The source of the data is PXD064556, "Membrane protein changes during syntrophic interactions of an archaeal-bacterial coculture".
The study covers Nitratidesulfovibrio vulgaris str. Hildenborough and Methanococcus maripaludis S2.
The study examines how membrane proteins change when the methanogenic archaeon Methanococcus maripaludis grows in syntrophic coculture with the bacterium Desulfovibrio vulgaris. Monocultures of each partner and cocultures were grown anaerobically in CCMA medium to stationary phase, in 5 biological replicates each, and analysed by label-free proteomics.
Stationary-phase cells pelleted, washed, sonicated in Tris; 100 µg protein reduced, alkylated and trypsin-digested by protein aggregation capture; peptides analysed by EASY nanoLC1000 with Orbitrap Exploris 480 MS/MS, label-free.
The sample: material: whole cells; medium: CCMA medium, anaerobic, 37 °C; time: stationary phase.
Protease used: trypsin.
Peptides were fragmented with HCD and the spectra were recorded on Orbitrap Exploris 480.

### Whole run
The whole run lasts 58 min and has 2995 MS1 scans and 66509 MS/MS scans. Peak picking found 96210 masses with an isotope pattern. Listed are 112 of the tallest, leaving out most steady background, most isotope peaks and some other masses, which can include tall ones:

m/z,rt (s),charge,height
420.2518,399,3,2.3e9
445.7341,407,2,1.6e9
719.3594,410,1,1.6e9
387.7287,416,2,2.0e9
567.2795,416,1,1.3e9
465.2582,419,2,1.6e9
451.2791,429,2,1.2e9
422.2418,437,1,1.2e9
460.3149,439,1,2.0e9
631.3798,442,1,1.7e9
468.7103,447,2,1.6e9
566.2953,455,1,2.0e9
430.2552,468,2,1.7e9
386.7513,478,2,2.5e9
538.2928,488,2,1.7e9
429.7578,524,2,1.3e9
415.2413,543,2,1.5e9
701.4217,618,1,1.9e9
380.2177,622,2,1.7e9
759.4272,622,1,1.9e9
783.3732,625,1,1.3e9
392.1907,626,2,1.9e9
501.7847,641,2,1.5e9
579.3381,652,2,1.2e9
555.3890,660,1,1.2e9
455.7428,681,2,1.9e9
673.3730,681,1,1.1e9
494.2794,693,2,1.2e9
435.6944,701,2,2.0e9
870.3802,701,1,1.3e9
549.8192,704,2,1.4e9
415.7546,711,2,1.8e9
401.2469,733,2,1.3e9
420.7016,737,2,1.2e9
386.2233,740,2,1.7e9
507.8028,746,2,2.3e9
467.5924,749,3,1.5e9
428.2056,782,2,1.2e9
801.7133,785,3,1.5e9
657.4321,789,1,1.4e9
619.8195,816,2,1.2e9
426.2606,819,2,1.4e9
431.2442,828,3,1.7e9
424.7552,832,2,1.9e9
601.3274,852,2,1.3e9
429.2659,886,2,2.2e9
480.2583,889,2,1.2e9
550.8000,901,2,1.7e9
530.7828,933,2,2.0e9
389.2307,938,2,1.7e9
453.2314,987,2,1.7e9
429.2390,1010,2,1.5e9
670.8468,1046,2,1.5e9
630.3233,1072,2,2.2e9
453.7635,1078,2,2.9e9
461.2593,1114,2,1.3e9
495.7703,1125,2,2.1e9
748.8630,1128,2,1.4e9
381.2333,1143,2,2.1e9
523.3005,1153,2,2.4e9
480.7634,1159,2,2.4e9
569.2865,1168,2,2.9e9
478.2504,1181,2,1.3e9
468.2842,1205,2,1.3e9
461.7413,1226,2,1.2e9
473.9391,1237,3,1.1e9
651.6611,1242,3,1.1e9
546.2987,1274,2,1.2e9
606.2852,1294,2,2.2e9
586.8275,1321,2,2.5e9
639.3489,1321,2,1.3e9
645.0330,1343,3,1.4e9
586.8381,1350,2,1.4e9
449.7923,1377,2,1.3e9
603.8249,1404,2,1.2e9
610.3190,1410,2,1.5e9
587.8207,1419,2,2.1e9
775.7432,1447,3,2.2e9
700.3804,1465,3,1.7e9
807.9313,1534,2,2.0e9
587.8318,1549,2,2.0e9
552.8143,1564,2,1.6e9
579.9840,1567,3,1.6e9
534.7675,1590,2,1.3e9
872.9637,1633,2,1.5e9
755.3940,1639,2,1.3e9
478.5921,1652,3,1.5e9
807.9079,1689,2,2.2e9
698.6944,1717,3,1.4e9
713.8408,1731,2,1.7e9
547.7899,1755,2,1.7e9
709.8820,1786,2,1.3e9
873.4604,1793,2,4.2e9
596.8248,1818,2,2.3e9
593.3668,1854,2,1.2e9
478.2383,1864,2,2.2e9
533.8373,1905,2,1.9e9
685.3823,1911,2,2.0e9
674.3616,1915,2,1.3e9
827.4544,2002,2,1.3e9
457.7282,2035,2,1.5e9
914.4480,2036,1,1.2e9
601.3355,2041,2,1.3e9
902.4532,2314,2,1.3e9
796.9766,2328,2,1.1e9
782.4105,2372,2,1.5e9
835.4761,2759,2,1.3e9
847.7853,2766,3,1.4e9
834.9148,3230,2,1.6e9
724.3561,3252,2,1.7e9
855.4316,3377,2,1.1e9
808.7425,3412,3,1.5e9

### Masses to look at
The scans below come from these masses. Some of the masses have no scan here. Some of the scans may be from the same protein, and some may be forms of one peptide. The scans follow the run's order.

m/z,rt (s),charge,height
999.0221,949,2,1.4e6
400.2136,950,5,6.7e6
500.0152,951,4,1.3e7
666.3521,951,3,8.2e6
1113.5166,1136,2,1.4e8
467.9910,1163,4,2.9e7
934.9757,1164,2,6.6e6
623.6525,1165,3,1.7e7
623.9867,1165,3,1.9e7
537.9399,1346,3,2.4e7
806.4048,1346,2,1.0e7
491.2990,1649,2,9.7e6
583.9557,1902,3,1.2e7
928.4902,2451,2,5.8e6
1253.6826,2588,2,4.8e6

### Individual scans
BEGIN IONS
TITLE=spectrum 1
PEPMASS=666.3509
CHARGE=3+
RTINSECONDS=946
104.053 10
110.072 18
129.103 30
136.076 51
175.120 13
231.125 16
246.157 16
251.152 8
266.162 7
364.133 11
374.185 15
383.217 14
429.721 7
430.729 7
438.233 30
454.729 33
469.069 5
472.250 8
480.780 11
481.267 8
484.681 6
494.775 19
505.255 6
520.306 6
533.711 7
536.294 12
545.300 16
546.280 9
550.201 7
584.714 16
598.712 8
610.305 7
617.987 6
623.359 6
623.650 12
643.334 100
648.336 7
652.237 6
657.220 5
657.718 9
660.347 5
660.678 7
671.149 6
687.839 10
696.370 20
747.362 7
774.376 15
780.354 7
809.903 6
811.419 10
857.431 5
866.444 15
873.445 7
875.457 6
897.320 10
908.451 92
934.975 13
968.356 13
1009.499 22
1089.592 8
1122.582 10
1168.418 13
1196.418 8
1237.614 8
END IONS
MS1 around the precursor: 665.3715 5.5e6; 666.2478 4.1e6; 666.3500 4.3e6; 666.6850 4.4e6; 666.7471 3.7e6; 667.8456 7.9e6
First choice: KHLMLHDLTPDTYREK - firm, 99%
Fragment assignments:
Imm-M: 104.053
Imm-H: 110.072
y1-H2O+: 129.103
Imm-Y: 136.076
int. HL: 251.152
b2+: 266.162
b7-NH3++: 429.721
b7++: 438.233
y7++: 454.729
b8++: 494.775
y8++: 505.255
b9-H2O++: 536.294
b9++: 545.300
y10-H2O++: 610.305
y15+++: 623.650
precursor-H2O+++: 660.347
precursor-NH3+++: 660.678
y11++: 687.839
y5+: 696.370
y13++: 809.903
y14++: 866.444
b7+: 875.457
y7+: 908.451
y15++: 934.975
y8+: 1009.499
b9+: 1089.592
y9+: 1122.582
y10+: 1237.614

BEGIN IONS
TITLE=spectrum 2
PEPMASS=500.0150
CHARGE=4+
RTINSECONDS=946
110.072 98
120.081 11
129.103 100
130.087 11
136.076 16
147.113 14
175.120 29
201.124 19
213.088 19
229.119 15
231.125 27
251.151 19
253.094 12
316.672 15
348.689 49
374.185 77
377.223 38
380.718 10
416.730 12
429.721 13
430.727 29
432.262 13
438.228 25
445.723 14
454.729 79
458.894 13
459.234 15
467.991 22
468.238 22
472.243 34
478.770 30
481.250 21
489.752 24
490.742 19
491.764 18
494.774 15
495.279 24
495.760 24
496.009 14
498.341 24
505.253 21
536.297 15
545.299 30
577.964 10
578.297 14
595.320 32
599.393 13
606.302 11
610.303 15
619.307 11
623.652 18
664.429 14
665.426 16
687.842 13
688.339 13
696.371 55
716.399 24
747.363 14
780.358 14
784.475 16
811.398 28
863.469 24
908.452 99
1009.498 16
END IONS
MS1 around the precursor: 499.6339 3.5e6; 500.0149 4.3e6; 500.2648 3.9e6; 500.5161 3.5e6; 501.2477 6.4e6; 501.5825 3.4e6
The same neutral mass as scan 1, in a different charge state and at about the same time. Recurring here: that scan's b9++, y5+, y7+, y7++, y8+, y8++, y11++ and y15+++.
First choice: KHLMLHDLTPDTYREK - firm, 99%
Fragment assignments:
Imm-H: 110.072
y1-H2O+: 129.103
y1-NH3+: 130.087
Imm-Y: 136.076
y1+: 147.113
int. DL-CO: 201.124
int. PD: 213.088
int. DL: 229.119
int. HL: 251.151
int. HD: 253.094
y5++: 348.689
b6++: 380.718
b7-NH3++: 429.721
y3+: 432.262
b7++: 438.228
y7-H2O++: 445.723
y7++: 454.729
y11+++: 458.894
y15++++: 467.991
b12+++: 468.238
b8++: 494.774
int. HLML: 495.279
precursor-NH3++++: 495.760
precursor-NH3++++ isotope: 496.009
y8++: 505.253
b9-H2O++: 536.297
b9++: 545.299
y14+++: 577.964
y4-NH3+: 578.297
y4+: 595.320
y10-H2O++: 610.303
y10++: 619.307
y15+++: 623.652
y11++: 687.842
y11++ isotope: 688.339
y5+: 696.371
y6+: 811.398
y7+: 908.452
y8+: 1009.498

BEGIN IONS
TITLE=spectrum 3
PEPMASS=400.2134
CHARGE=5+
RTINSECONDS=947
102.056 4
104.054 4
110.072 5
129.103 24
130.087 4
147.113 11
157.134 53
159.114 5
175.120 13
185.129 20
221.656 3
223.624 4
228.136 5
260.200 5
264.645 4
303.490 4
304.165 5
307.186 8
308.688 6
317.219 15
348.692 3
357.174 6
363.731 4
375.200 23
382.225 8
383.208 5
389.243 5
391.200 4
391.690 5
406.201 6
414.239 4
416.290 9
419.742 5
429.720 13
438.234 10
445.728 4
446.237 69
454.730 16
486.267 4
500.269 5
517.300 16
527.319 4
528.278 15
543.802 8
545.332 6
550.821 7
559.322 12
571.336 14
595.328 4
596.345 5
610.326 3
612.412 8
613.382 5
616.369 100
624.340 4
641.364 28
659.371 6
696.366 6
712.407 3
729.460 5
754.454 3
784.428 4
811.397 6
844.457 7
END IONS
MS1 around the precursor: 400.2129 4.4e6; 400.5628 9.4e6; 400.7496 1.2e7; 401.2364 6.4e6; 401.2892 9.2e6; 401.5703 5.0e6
The same neutral mass as scan 1, in a different charge state and at about the same time. Recurring here: that scan's b7++, y5+ and y7++.
First choice: KHLMLHDLTPDTYREK - good, 90%
Fragment assignments:
Imm-E: 102.056
Imm-M: 104.054
Imm-H: 110.072
y1-H2O+: 129.103
y1-NH3+: 130.087
y1+: 147.113
y7+++: 303.490
y5++: 348.692
y6++: 406.201
y3-H2O+: 414.239
b7-NH3++: 429.720
b7++: 438.234
y7-H2O++: 445.728
y7++: 454.730
b8-NH3++: 486.267
y4+: 595.328
y5+: 696.366
y6+: 811.397
Further peaks fit a co-eluting peptide: INKGDILAAER (3+, m/z 400.57): y1+ 175.120, b2+ 228.136, y2+ 304.165, y3+ 375.200, y4+ 446.237, b5+ 528.278, y5+ 559.322, b6+ 641.364, b7+ 754.454, y8+ 844.457

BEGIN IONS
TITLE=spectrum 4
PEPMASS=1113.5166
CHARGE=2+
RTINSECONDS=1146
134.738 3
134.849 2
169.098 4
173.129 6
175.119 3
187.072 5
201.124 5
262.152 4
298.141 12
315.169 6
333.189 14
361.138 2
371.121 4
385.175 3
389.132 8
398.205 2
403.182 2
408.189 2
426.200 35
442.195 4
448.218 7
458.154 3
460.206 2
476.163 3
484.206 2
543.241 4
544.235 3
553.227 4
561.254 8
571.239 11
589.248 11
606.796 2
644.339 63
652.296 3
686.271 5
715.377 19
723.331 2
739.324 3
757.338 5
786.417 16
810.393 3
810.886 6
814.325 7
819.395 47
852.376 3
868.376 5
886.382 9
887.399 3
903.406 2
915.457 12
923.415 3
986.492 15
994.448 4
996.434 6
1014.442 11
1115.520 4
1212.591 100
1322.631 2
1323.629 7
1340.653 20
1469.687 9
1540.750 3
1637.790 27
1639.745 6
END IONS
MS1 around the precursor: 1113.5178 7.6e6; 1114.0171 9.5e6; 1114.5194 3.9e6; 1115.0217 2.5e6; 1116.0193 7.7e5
First choice: SISDGEPAEQPEAEAAPVDASR - firm, 99%
Fragment assignments:
int. PA: 169.098
a2+: 173.129
y1+: 175.119
int. GE: 187.072
b2+: 201.124
y2+: 262.152
int. EPA: 298.141
y3+: 333.189
b4-H2O+: 385.175
int. SDGE: 389.132
b4+: 403.182
int. PAEQ: 426.200
b5-H2O+: 442.195
y4+: 448.218
b5+: 460.206
int. EQPE: 484.206
a6+: 561.254
b6-H2O+: 571.239
b6+: 589.248
y12++: 606.796
y6+: 644.339
int. PAEQPE: 652.296
y7+: 715.377
b8-H2O+: 739.324
b8+: 757.338
y8+: 786.417
y16-H2O++: 810.393
y16-NH3++: 810.886
y16++: 819.395
b9-H2O+: 868.376
b9+: 886.382
y9+: 915.457
y10+: 986.492
b10-H2O+: 996.434
b10+: 1014.442
y12+: 1212.591
y13-H2O+: 1322.631
y13-NH3+: 1323.629
y13+: 1340.653
y14+: 1469.687
y15+: 1540.750
y16+: 1637.790

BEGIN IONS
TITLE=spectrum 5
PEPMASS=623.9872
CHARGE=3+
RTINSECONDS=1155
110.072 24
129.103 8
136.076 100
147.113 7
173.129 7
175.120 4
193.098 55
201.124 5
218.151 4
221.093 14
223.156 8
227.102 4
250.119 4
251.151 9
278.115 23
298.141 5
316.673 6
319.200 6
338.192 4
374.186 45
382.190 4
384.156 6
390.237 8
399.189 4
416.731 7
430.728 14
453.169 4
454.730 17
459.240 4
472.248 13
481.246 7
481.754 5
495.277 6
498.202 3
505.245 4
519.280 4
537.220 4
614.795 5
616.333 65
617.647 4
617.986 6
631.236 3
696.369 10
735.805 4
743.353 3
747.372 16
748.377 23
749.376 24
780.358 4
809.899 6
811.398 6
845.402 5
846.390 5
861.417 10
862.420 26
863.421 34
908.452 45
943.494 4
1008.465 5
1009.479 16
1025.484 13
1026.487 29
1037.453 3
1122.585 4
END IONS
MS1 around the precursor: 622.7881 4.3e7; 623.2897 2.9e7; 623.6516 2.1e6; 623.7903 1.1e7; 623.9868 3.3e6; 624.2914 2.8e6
First choice: HLMLHDLTPDTYREK isolated at M+1 - firm, 99%
Fragment assignments:
Imm-H: 110.072
y1-H2O+: 129.103
Imm-Y: 136.076
y1+: 147.113
a2+: 223.156
b2+: 251.151
b5++: 316.673
b6++: 374.186
b3+: 382.190
b7++: 430.728
y7++: 454.730
b8-H2O++: 472.248
b8++: 481.246
b4+: 495.277
precursor-H2O+++: 617.647
precursor-H2O+++ isotope: 617.986
y5+: 696.369
y13++: 809.899
y6+: 811.398
y7+: 908.452
b8-H2O+: 943.494
y9+: 1122.585

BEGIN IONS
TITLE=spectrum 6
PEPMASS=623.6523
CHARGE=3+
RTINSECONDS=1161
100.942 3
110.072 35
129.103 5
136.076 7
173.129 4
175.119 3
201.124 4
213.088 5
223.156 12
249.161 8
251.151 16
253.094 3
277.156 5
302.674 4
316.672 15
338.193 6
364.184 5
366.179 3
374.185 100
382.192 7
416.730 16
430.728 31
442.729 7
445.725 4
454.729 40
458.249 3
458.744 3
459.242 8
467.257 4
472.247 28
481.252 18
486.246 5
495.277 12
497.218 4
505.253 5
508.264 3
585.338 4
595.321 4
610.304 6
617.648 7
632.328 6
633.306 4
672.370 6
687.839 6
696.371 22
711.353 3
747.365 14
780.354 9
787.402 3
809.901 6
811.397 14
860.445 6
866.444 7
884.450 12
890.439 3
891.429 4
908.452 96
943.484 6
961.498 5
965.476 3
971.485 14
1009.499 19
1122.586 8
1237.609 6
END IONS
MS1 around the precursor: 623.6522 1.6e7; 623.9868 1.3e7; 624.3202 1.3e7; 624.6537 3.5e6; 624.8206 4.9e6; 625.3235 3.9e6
Compared with scan 3, the neutral mass is about 128.10 Da lighter. Shared peaks include scan 3's y4+, y5+, y6+ and y7++. Moved by the same mass, divided by the ion's charge: that scan's b7++ to 374.185 (b6++ here).
First choice: HLMLHDLTPDTYREK - firm, 99%
Fragment assignments:
Imm-H: 110.072
y1-H2O+: 129.103
Imm-Y: 136.076
int. PD: 213.088
a2+: 223.156
b2+: 251.151
int. HD: 253.094
b5++: 316.672
b3-H2O+: 364.184
int. LHD: 366.179
b6++: 374.185
b3+: 382.192
b7++: 430.728
y7-H2O++: 445.725
y7++: 454.729
b8-H2O++: 472.247
b8++: 481.252
b4+: 495.277
int. MLHD: 497.218
y8++: 505.253
y4+: 595.321
y10-H2O++: 610.304
precursor-H2O+++: 617.648
int. PDTYR: 633.306
y11++: 687.839
y5+: 696.371
b6+: 747.365
y13++: 809.901
y6+: 811.397
b7+: 860.445
y14++: 866.444
y7-H2O+: 890.439
y7-NH3+: 891.429
y7+: 908.452
b8-H2O+: 943.484
b8+: 961.498
y8+: 1009.499
y9+: 1122.586
y10+: 1237.609
Further peaks fit a co-eluting peptide: IYSPDSPELAR (2+, m/z 624.32): y1+ 175.119, b2+ 277.156, y5+ 585.338, y6+ 672.370, y7+ 787.402, y8+ 884.450, y9+ 971.485

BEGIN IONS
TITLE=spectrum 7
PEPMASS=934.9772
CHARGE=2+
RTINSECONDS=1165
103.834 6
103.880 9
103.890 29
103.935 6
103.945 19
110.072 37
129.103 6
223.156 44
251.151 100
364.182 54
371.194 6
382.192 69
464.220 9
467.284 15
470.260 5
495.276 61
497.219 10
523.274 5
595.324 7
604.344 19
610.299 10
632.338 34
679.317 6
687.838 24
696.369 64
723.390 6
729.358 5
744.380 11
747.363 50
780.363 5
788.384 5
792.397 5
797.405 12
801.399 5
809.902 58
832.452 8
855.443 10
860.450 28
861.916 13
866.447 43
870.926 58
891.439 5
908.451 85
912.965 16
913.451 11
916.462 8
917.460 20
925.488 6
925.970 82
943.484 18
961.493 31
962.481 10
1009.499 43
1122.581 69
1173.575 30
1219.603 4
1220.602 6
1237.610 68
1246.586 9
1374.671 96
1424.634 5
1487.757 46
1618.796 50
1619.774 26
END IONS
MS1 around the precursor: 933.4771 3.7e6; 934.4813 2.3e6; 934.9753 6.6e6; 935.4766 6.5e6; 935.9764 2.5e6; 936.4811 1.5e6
The same neutral mass as scan 6, at another charge and at about the same time. Shared peaks include scan 6's y5+, y7+, y8+, y9+, y10+, y11++, y13++ and y14++.
First choice: HLMLHDLTPDTYREK - firm, 99%
Fragment assignments:
Imm-H: 110.072
y1-H2O+: 129.103
a2+: 223.156
b2+: 251.151
b3-H2O+: 364.182
b3+: 382.192
a4+: 467.284
b4+: 495.276
int. MLHD: 497.219
y4+: 595.324
a5+: 604.344
y10-H2O++: 610.299
b5+: 632.338
y11++: 687.838
y5+: 696.369
b6-H2O+: 729.358
y12++: 744.380
b6+: 747.363
b13++: 797.405
y13++: 809.902
a7+: 832.452
b7+: 860.450
b14++: 861.916
y14++: 866.447
y7+: 908.451
precursor-H2O++: 925.970
b8-H2O+: 943.484
b8+: 961.493
y8+: 1009.499
y9+: 1122.581
b10+: 1173.575
y10-H2O+: 1219.603
y10-H2O+ isotope: 1220.602
y10+: 1237.610
y11+: 1374.671
y12+: 1487.757
y13+: 1618.796

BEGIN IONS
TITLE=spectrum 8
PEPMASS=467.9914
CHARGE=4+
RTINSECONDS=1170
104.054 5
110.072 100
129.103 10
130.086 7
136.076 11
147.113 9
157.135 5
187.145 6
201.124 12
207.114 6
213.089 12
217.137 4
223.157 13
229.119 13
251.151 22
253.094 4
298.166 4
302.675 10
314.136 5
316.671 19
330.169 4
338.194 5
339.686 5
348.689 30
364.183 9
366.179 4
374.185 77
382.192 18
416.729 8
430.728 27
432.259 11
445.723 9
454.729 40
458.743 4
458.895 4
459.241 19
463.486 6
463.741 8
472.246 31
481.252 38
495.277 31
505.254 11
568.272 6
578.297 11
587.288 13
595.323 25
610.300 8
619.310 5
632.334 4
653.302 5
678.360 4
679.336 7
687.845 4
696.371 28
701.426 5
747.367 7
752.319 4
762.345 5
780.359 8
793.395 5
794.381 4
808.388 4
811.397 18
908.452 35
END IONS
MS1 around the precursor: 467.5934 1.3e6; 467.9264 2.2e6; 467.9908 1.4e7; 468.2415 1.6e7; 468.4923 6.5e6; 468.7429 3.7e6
Same neutral mass as scan 6, in a different charge state and at about the same time. Recurring here: that scan's b8++, y4+, y5+, y6+, y7+, y7++, y8++ and y11++.
First choice: HLMLHDLTPDTYREK - firm, 99%
Fragment assignments:
Imm-M: 104.054
Imm-H: 110.072
y1-H2O+: 129.103
y1-NH3+: 130.086
Imm-Y: 136.076
y1+: 147.113
int. DL-CO: 201.124
int. PD: 213.089
a2+: 223.157
int. DL: 229.119
b2+: 251.151
int. HD: 253.094
y4++: 298.166
int. TPD: 314.136
b5++: 316.671
int. DLT: 330.169
y5-H2O++: 339.686
y5++: 348.689
b3-H2O+: 364.183
int. LHD: 366.179
b6++: 374.185
b3+: 382.192
b7++: 430.728
y3+: 432.259
y7-H2O++: 445.723
y7++: 454.729
y11+++: 458.895
precursor-H2O++++: 463.486
precursor-H2O++++ isotope: 463.741
b8-H2O++: 472.246
b8++: 481.252
b4+: 495.277
y8++: 505.254
y4-NH3+: 578.297
b10++: 587.288
y4+: 595.323
y10-H2O++: 610.300
y10++: 619.310
b5+: 632.334
y5-H2O+: 678.360
y11++: 687.845
y5+: 696.371
b6+: 747.367
int. PDTYRE: 762.345
y6-H2O+: 793.395
y6+: 811.397
y7+: 908.452

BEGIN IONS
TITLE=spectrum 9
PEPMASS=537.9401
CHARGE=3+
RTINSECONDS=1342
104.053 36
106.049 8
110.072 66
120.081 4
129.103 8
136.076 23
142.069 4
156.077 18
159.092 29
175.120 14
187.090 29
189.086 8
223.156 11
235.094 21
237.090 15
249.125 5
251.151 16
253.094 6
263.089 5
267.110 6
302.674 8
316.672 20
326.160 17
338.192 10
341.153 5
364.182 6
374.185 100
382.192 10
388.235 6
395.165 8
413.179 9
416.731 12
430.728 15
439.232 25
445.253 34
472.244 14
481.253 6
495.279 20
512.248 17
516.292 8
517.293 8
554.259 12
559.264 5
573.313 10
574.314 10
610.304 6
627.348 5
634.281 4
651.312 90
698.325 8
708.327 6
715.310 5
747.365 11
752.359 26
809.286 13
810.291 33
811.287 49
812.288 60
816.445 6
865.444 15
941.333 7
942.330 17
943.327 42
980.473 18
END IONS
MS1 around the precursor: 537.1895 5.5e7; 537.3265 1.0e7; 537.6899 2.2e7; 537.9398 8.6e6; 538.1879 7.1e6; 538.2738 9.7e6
Against scan 6, this peptide measures about 257.14 Da lighter. Recurring here: that scan's b2+, b3+, b4+, b5++, b6+, b6++, b7++ and b8++. Shifted by that mass, divided by the ion's charge: that scan's y5+ to 439.232 (y3+ here), y6+ to 554.259 (y4+ here), y7+ to 651.312 (y5+ here), y7++ to 326.160 (y5++ here), y8+ to 752.359 (y6+ here).
First choice: HLMLHDLTPDTYR - firm, 99%
Fragment assignments:
Imm-M: 104.053
Imm-H: 110.072
Imm-Y: 136.076
y1+: 175.120
a2+: 223.156
b2+: 251.151
int. HD: 253.094
b5++: 316.672
y5++: 326.160
b3-H2O+: 364.182
b6++: 374.185
b3+: 382.192
b7++: 430.728
y3+: 439.232
b8-H2O++: 472.244
b8++: 481.253
b4+: 495.279
y4+: 554.259
y9++: 559.264
y5-NH3+: 634.281
y5+: 651.312
b6+: 747.365
y6+: 752.359
y7+: 865.444
y8+: 980.473

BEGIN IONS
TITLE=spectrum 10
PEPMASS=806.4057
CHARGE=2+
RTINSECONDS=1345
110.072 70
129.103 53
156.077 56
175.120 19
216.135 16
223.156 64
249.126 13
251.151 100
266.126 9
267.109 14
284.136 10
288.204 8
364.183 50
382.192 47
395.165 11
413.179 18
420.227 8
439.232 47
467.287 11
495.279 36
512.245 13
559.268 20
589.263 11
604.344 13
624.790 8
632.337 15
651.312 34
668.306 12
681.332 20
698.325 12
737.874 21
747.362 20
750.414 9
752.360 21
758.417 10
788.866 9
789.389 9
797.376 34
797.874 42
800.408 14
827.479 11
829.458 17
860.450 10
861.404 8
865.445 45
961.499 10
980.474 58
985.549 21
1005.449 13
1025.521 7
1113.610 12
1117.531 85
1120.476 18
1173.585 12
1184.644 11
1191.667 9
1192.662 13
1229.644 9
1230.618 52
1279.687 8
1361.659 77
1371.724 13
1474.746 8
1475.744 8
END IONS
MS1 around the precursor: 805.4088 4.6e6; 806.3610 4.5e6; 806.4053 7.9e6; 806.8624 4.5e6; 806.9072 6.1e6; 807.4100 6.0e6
The same neutral mass as scan 9, at another charge and at about the same time. Shared peaks include scan 9's b6+, y1+, y3+, y5+, y6+, y7+, y8+ and y9++.
First choice: HLMLHDLTPDTYR - firm, 99%
Fragment assignments:
Imm-H: 110.072
y1+: 175.120
a2+: 223.156
b2+: 251.151
b3-H2O+: 364.183
b3+: 382.192
y3+: 439.232
b4+: 495.279
y9++: 559.268
a5+: 604.344
b5+: 632.337
y5+: 651.312
y11++: 681.332
y12++: 737.874
b6+: 747.362
y6+: 752.360
b7+: 860.450
y7+: 865.445
b8+: 961.499
y8+: 980.474
y9+: 1117.531
b10+: 1173.585
y10+: 1230.618
y11+: 1361.659
y12+: 1474.746
y12+ isotope: 1475.744
Further peaks fit a co-eluting peptide: EFSKDGSYWVEQH (2+, m/z 806.36): y1+ 156.077, y2+ 284.136, y3+ 413.179, y4+ 512.245, y5+ 698.325, y8+ 1005.449, y9+ 1120.476

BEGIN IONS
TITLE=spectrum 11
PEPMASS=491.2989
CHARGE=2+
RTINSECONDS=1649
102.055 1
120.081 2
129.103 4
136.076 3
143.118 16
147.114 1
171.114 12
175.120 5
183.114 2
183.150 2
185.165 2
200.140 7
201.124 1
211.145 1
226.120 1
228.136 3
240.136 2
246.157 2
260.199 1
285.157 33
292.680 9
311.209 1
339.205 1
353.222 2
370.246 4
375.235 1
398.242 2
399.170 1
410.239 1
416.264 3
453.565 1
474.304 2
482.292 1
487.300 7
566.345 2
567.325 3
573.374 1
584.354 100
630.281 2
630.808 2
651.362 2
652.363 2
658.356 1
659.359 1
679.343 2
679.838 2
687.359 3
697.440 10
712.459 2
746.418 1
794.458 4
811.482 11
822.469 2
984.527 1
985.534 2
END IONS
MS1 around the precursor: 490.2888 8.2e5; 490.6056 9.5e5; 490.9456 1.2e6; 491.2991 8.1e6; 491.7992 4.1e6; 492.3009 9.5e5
First choice: GLNLPAGLAR - firm, 99%
Fragment assignments:
a2+: 143.118
b2+: 171.114
y1+: 175.120
int. LP-CO: 183.150
int. LN-CO: 200.140
int. LP: 211.145
int. PAG: 226.120
int. LN: 228.136
y2+: 246.157
b3+: 285.157
y6++: 292.680
int. LPAG: 339.205
a4+: 370.246
b4+: 398.242
int. PAGLA: 410.239
y4+: 416.264
precursor-H2O++: 482.292
y5+: 487.300
y6-NH3+: 567.325
y6+: 584.354
y7+: 697.440
y8-NH3+: 794.458
y8+: 811.482

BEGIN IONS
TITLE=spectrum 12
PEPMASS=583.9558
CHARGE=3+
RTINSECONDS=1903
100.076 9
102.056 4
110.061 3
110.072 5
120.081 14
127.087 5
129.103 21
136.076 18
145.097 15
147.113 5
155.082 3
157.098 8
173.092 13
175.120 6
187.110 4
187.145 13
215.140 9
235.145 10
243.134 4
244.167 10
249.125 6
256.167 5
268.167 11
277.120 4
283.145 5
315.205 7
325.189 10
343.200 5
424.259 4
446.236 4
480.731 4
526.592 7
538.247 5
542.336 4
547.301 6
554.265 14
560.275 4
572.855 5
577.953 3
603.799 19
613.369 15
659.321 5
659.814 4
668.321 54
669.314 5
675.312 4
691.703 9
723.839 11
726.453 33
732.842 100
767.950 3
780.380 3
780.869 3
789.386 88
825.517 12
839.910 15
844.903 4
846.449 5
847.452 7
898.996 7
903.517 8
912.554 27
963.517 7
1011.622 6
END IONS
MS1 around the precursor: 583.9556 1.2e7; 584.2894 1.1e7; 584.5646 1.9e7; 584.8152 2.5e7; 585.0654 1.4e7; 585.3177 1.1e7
First choice: ATLEEVFREHMTMR - firm, 99%
Fragment assignments:
Imm-E: 102.056
Imm-H: 110.072
Imm-F: 120.081
a2+: 145.097
b2-H2O+: 155.082
b2+: 173.092
y1+: 175.120
int. TL-CO: 187.145
int. TL: 215.140
int. LE: 243.134
b3-H2O+: 268.167
y7++: 480.731
y12+++: 526.592
y4+: 538.247
y8++: 554.265
y13+++: 560.275
precursor-H2O+++: 577.953
y9++: 603.799
y10-H2O++: 659.321
y10-NH3++: 659.814
y10++: 668.321
y5+: 675.312
y11-H2O++: 723.839
y11++: 732.842
y12-H2O++: 780.380
y12-NH3++: 780.869
y12++: 789.386
y13++: 839.910
Further peaks fit a co-eluting peptide: GVVSVIANIAPK (2+, m/z 584.36): y1+ 147.113, b2+ 157.098, y2+ 244.167, b3+ 256.167, y3+ 315.205, b4+ 343.200, y6+ 613.369, y7+ 726.453, y8+ 825.517, y9+ 912.554, y10+ 1011.622

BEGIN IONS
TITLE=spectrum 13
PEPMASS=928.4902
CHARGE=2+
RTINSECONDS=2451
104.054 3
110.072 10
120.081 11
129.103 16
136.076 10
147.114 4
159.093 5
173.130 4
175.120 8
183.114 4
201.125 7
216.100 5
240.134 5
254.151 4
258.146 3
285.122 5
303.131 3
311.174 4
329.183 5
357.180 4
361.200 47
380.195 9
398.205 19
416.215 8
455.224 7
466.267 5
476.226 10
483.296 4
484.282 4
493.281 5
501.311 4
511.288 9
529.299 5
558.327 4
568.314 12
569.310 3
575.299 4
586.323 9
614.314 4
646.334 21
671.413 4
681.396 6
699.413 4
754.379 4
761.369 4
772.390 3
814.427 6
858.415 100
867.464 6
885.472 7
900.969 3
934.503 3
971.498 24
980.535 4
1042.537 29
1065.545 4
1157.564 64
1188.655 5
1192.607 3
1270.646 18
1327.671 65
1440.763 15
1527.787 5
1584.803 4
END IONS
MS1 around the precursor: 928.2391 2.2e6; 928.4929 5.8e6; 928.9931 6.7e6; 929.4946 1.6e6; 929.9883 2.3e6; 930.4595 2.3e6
First choice: LSAGSLGIDALPDAVDWR - firm, 99%
Fragment assignments:
Imm-W: 159.093
a2+: 173.130
y1+: 175.120
b2-H2O+: 183.114
b2+: 201.125
int. SAG: 216.100
int. GSL-H2O: 240.134
b3-H2O+: 254.151
int. GSL: 258.146
int. SAGS: 303.131
b4-H2O+: 311.174
b4+: 329.183
int. GIDA: 357.180
y2+: 361.200
b5-H2O+: 398.205
b5+: 416.215
y3+: 476.226
b6-H2O+: 511.288
b6+: 529.299
a7+: 558.327
b7-H2O+: 568.314
y4+: 575.299
b7+: 586.323
y5+: 646.334
a8+: 671.413
b8-H2O+: 681.396
b8+: 699.413
b9+: 814.427
y7+: 858.415
b10-H2O+: 867.464
b10+: 885.472
y8+: 971.498
y9+: 1042.537
y10+: 1157.564
y11+: 1270.646
y12+: 1327.671
y13+: 1440.763
y14+: 1527.787
y15+: 1584.803

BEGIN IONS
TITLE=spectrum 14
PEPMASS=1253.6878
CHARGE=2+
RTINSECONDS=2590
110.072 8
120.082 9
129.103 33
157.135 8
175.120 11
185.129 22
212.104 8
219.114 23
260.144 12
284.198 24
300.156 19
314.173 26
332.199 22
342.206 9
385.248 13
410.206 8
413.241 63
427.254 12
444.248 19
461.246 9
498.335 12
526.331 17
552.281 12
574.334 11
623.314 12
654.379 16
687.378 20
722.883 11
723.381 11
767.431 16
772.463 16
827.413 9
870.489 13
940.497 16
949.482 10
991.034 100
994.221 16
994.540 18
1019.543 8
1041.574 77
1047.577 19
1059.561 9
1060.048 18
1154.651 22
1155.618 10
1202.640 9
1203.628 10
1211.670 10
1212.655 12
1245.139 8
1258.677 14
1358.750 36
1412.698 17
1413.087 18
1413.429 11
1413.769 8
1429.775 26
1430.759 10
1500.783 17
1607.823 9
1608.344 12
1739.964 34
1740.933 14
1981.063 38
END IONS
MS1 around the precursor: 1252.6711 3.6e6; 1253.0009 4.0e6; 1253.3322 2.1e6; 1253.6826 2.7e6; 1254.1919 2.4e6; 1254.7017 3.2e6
First choice: IAEVLPGSPAAAAGFLPGDVVLTAGGR - firm, 99%
Fragment assignments:
Imm-F: 120.082
a2+: 157.135
y1+: 175.120
b2+: 185.129
int. AEV: 300.156
b3+: 314.173
int. EVL: 342.206
a4+: 385.248
int. PGSPA: 410.206
b4+: 413.241
int. DVVL: 427.254
y5+: 461.246
a5+: 498.335
b5+: 526.331
y6+: 574.334
b8+: 767.431
y22++: 991.034
y11+: 1041.574
y23++: 1047.577
y12+: 1154.651
y14+: 1358.750
y15+: 1429.775
y19+: 1739.964
y22+: 1981.063

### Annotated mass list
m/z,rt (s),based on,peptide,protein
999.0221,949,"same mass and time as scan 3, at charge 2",KHLMLHDLTPDTYREK,"Transcriptional regulator, putative (Q726M6)"
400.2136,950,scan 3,KHLMLHDLTPDTYREK,"Transcriptional regulator, putative (Q726M6)"
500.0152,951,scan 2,KHLMLHDLTPDTYREK,"Transcriptional regulator, putative (Q726M6)"
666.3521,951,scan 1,KHLMLHDLTPDTYREK,"Transcriptional regulator, putative (Q726M6)"
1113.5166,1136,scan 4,SISDGEPAEQPEAEAAPVDASR,"Transcriptional regulator, putative (Q726M6)"
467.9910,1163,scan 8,HLMLHDLTPDTYREK,"Transcriptional regulator, putative (Q726M6)"
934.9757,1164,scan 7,HLMLHDLTPDTYREK,"Transcriptional regulator, putative (Q726M6)"
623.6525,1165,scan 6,HLMLHDLTPDTYREK,"Transcriptional regulator, putative (Q726M6)"
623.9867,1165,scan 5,HLMLHDLTPDTYREK isolated at M+1,"Transcriptional regulator, putative (Q726M6)"
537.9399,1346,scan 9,HLMLHDLTPDTYR,"Transcriptional regulator, putative (Q726M6)"
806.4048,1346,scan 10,HLMLHDLTPDTYR,"Transcriptional regulator, putative (Q726M6)"
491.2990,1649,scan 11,GLNLPAGLAR,PDZ domain protein (Q726B1)
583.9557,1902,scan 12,ATLEEVFREHMTMR,PDZ domain protein (Q726B1)
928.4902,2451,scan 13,LSAGSLGIDALPDAVDWR,PDZ domain protein (Q726B1)
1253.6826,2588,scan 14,IAEVLPGSPAAAAGFLPGDVVLTAGGR,PDZ domain protein (Q726B1)

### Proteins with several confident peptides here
- Scans 1, 2, 3, 4, 5, 6, 7, 8, 9 and 10: 4 peptides of Transcriptional regulator, putative (DVU_3080, Q726M6, Nitratidesulfovibrio vulgaris). These scans cover residues 39-60 and 82-97 of its 132 residues.
- Scans 11, 12, 13 and 14: 4 peptides of PDZ domain protein (DVU_3254, Q726B1, Nitratidesulfovibrio vulgaris). These scans cover residues 132-149, 175-184, 215-228 and 383-409 of its 454 residues.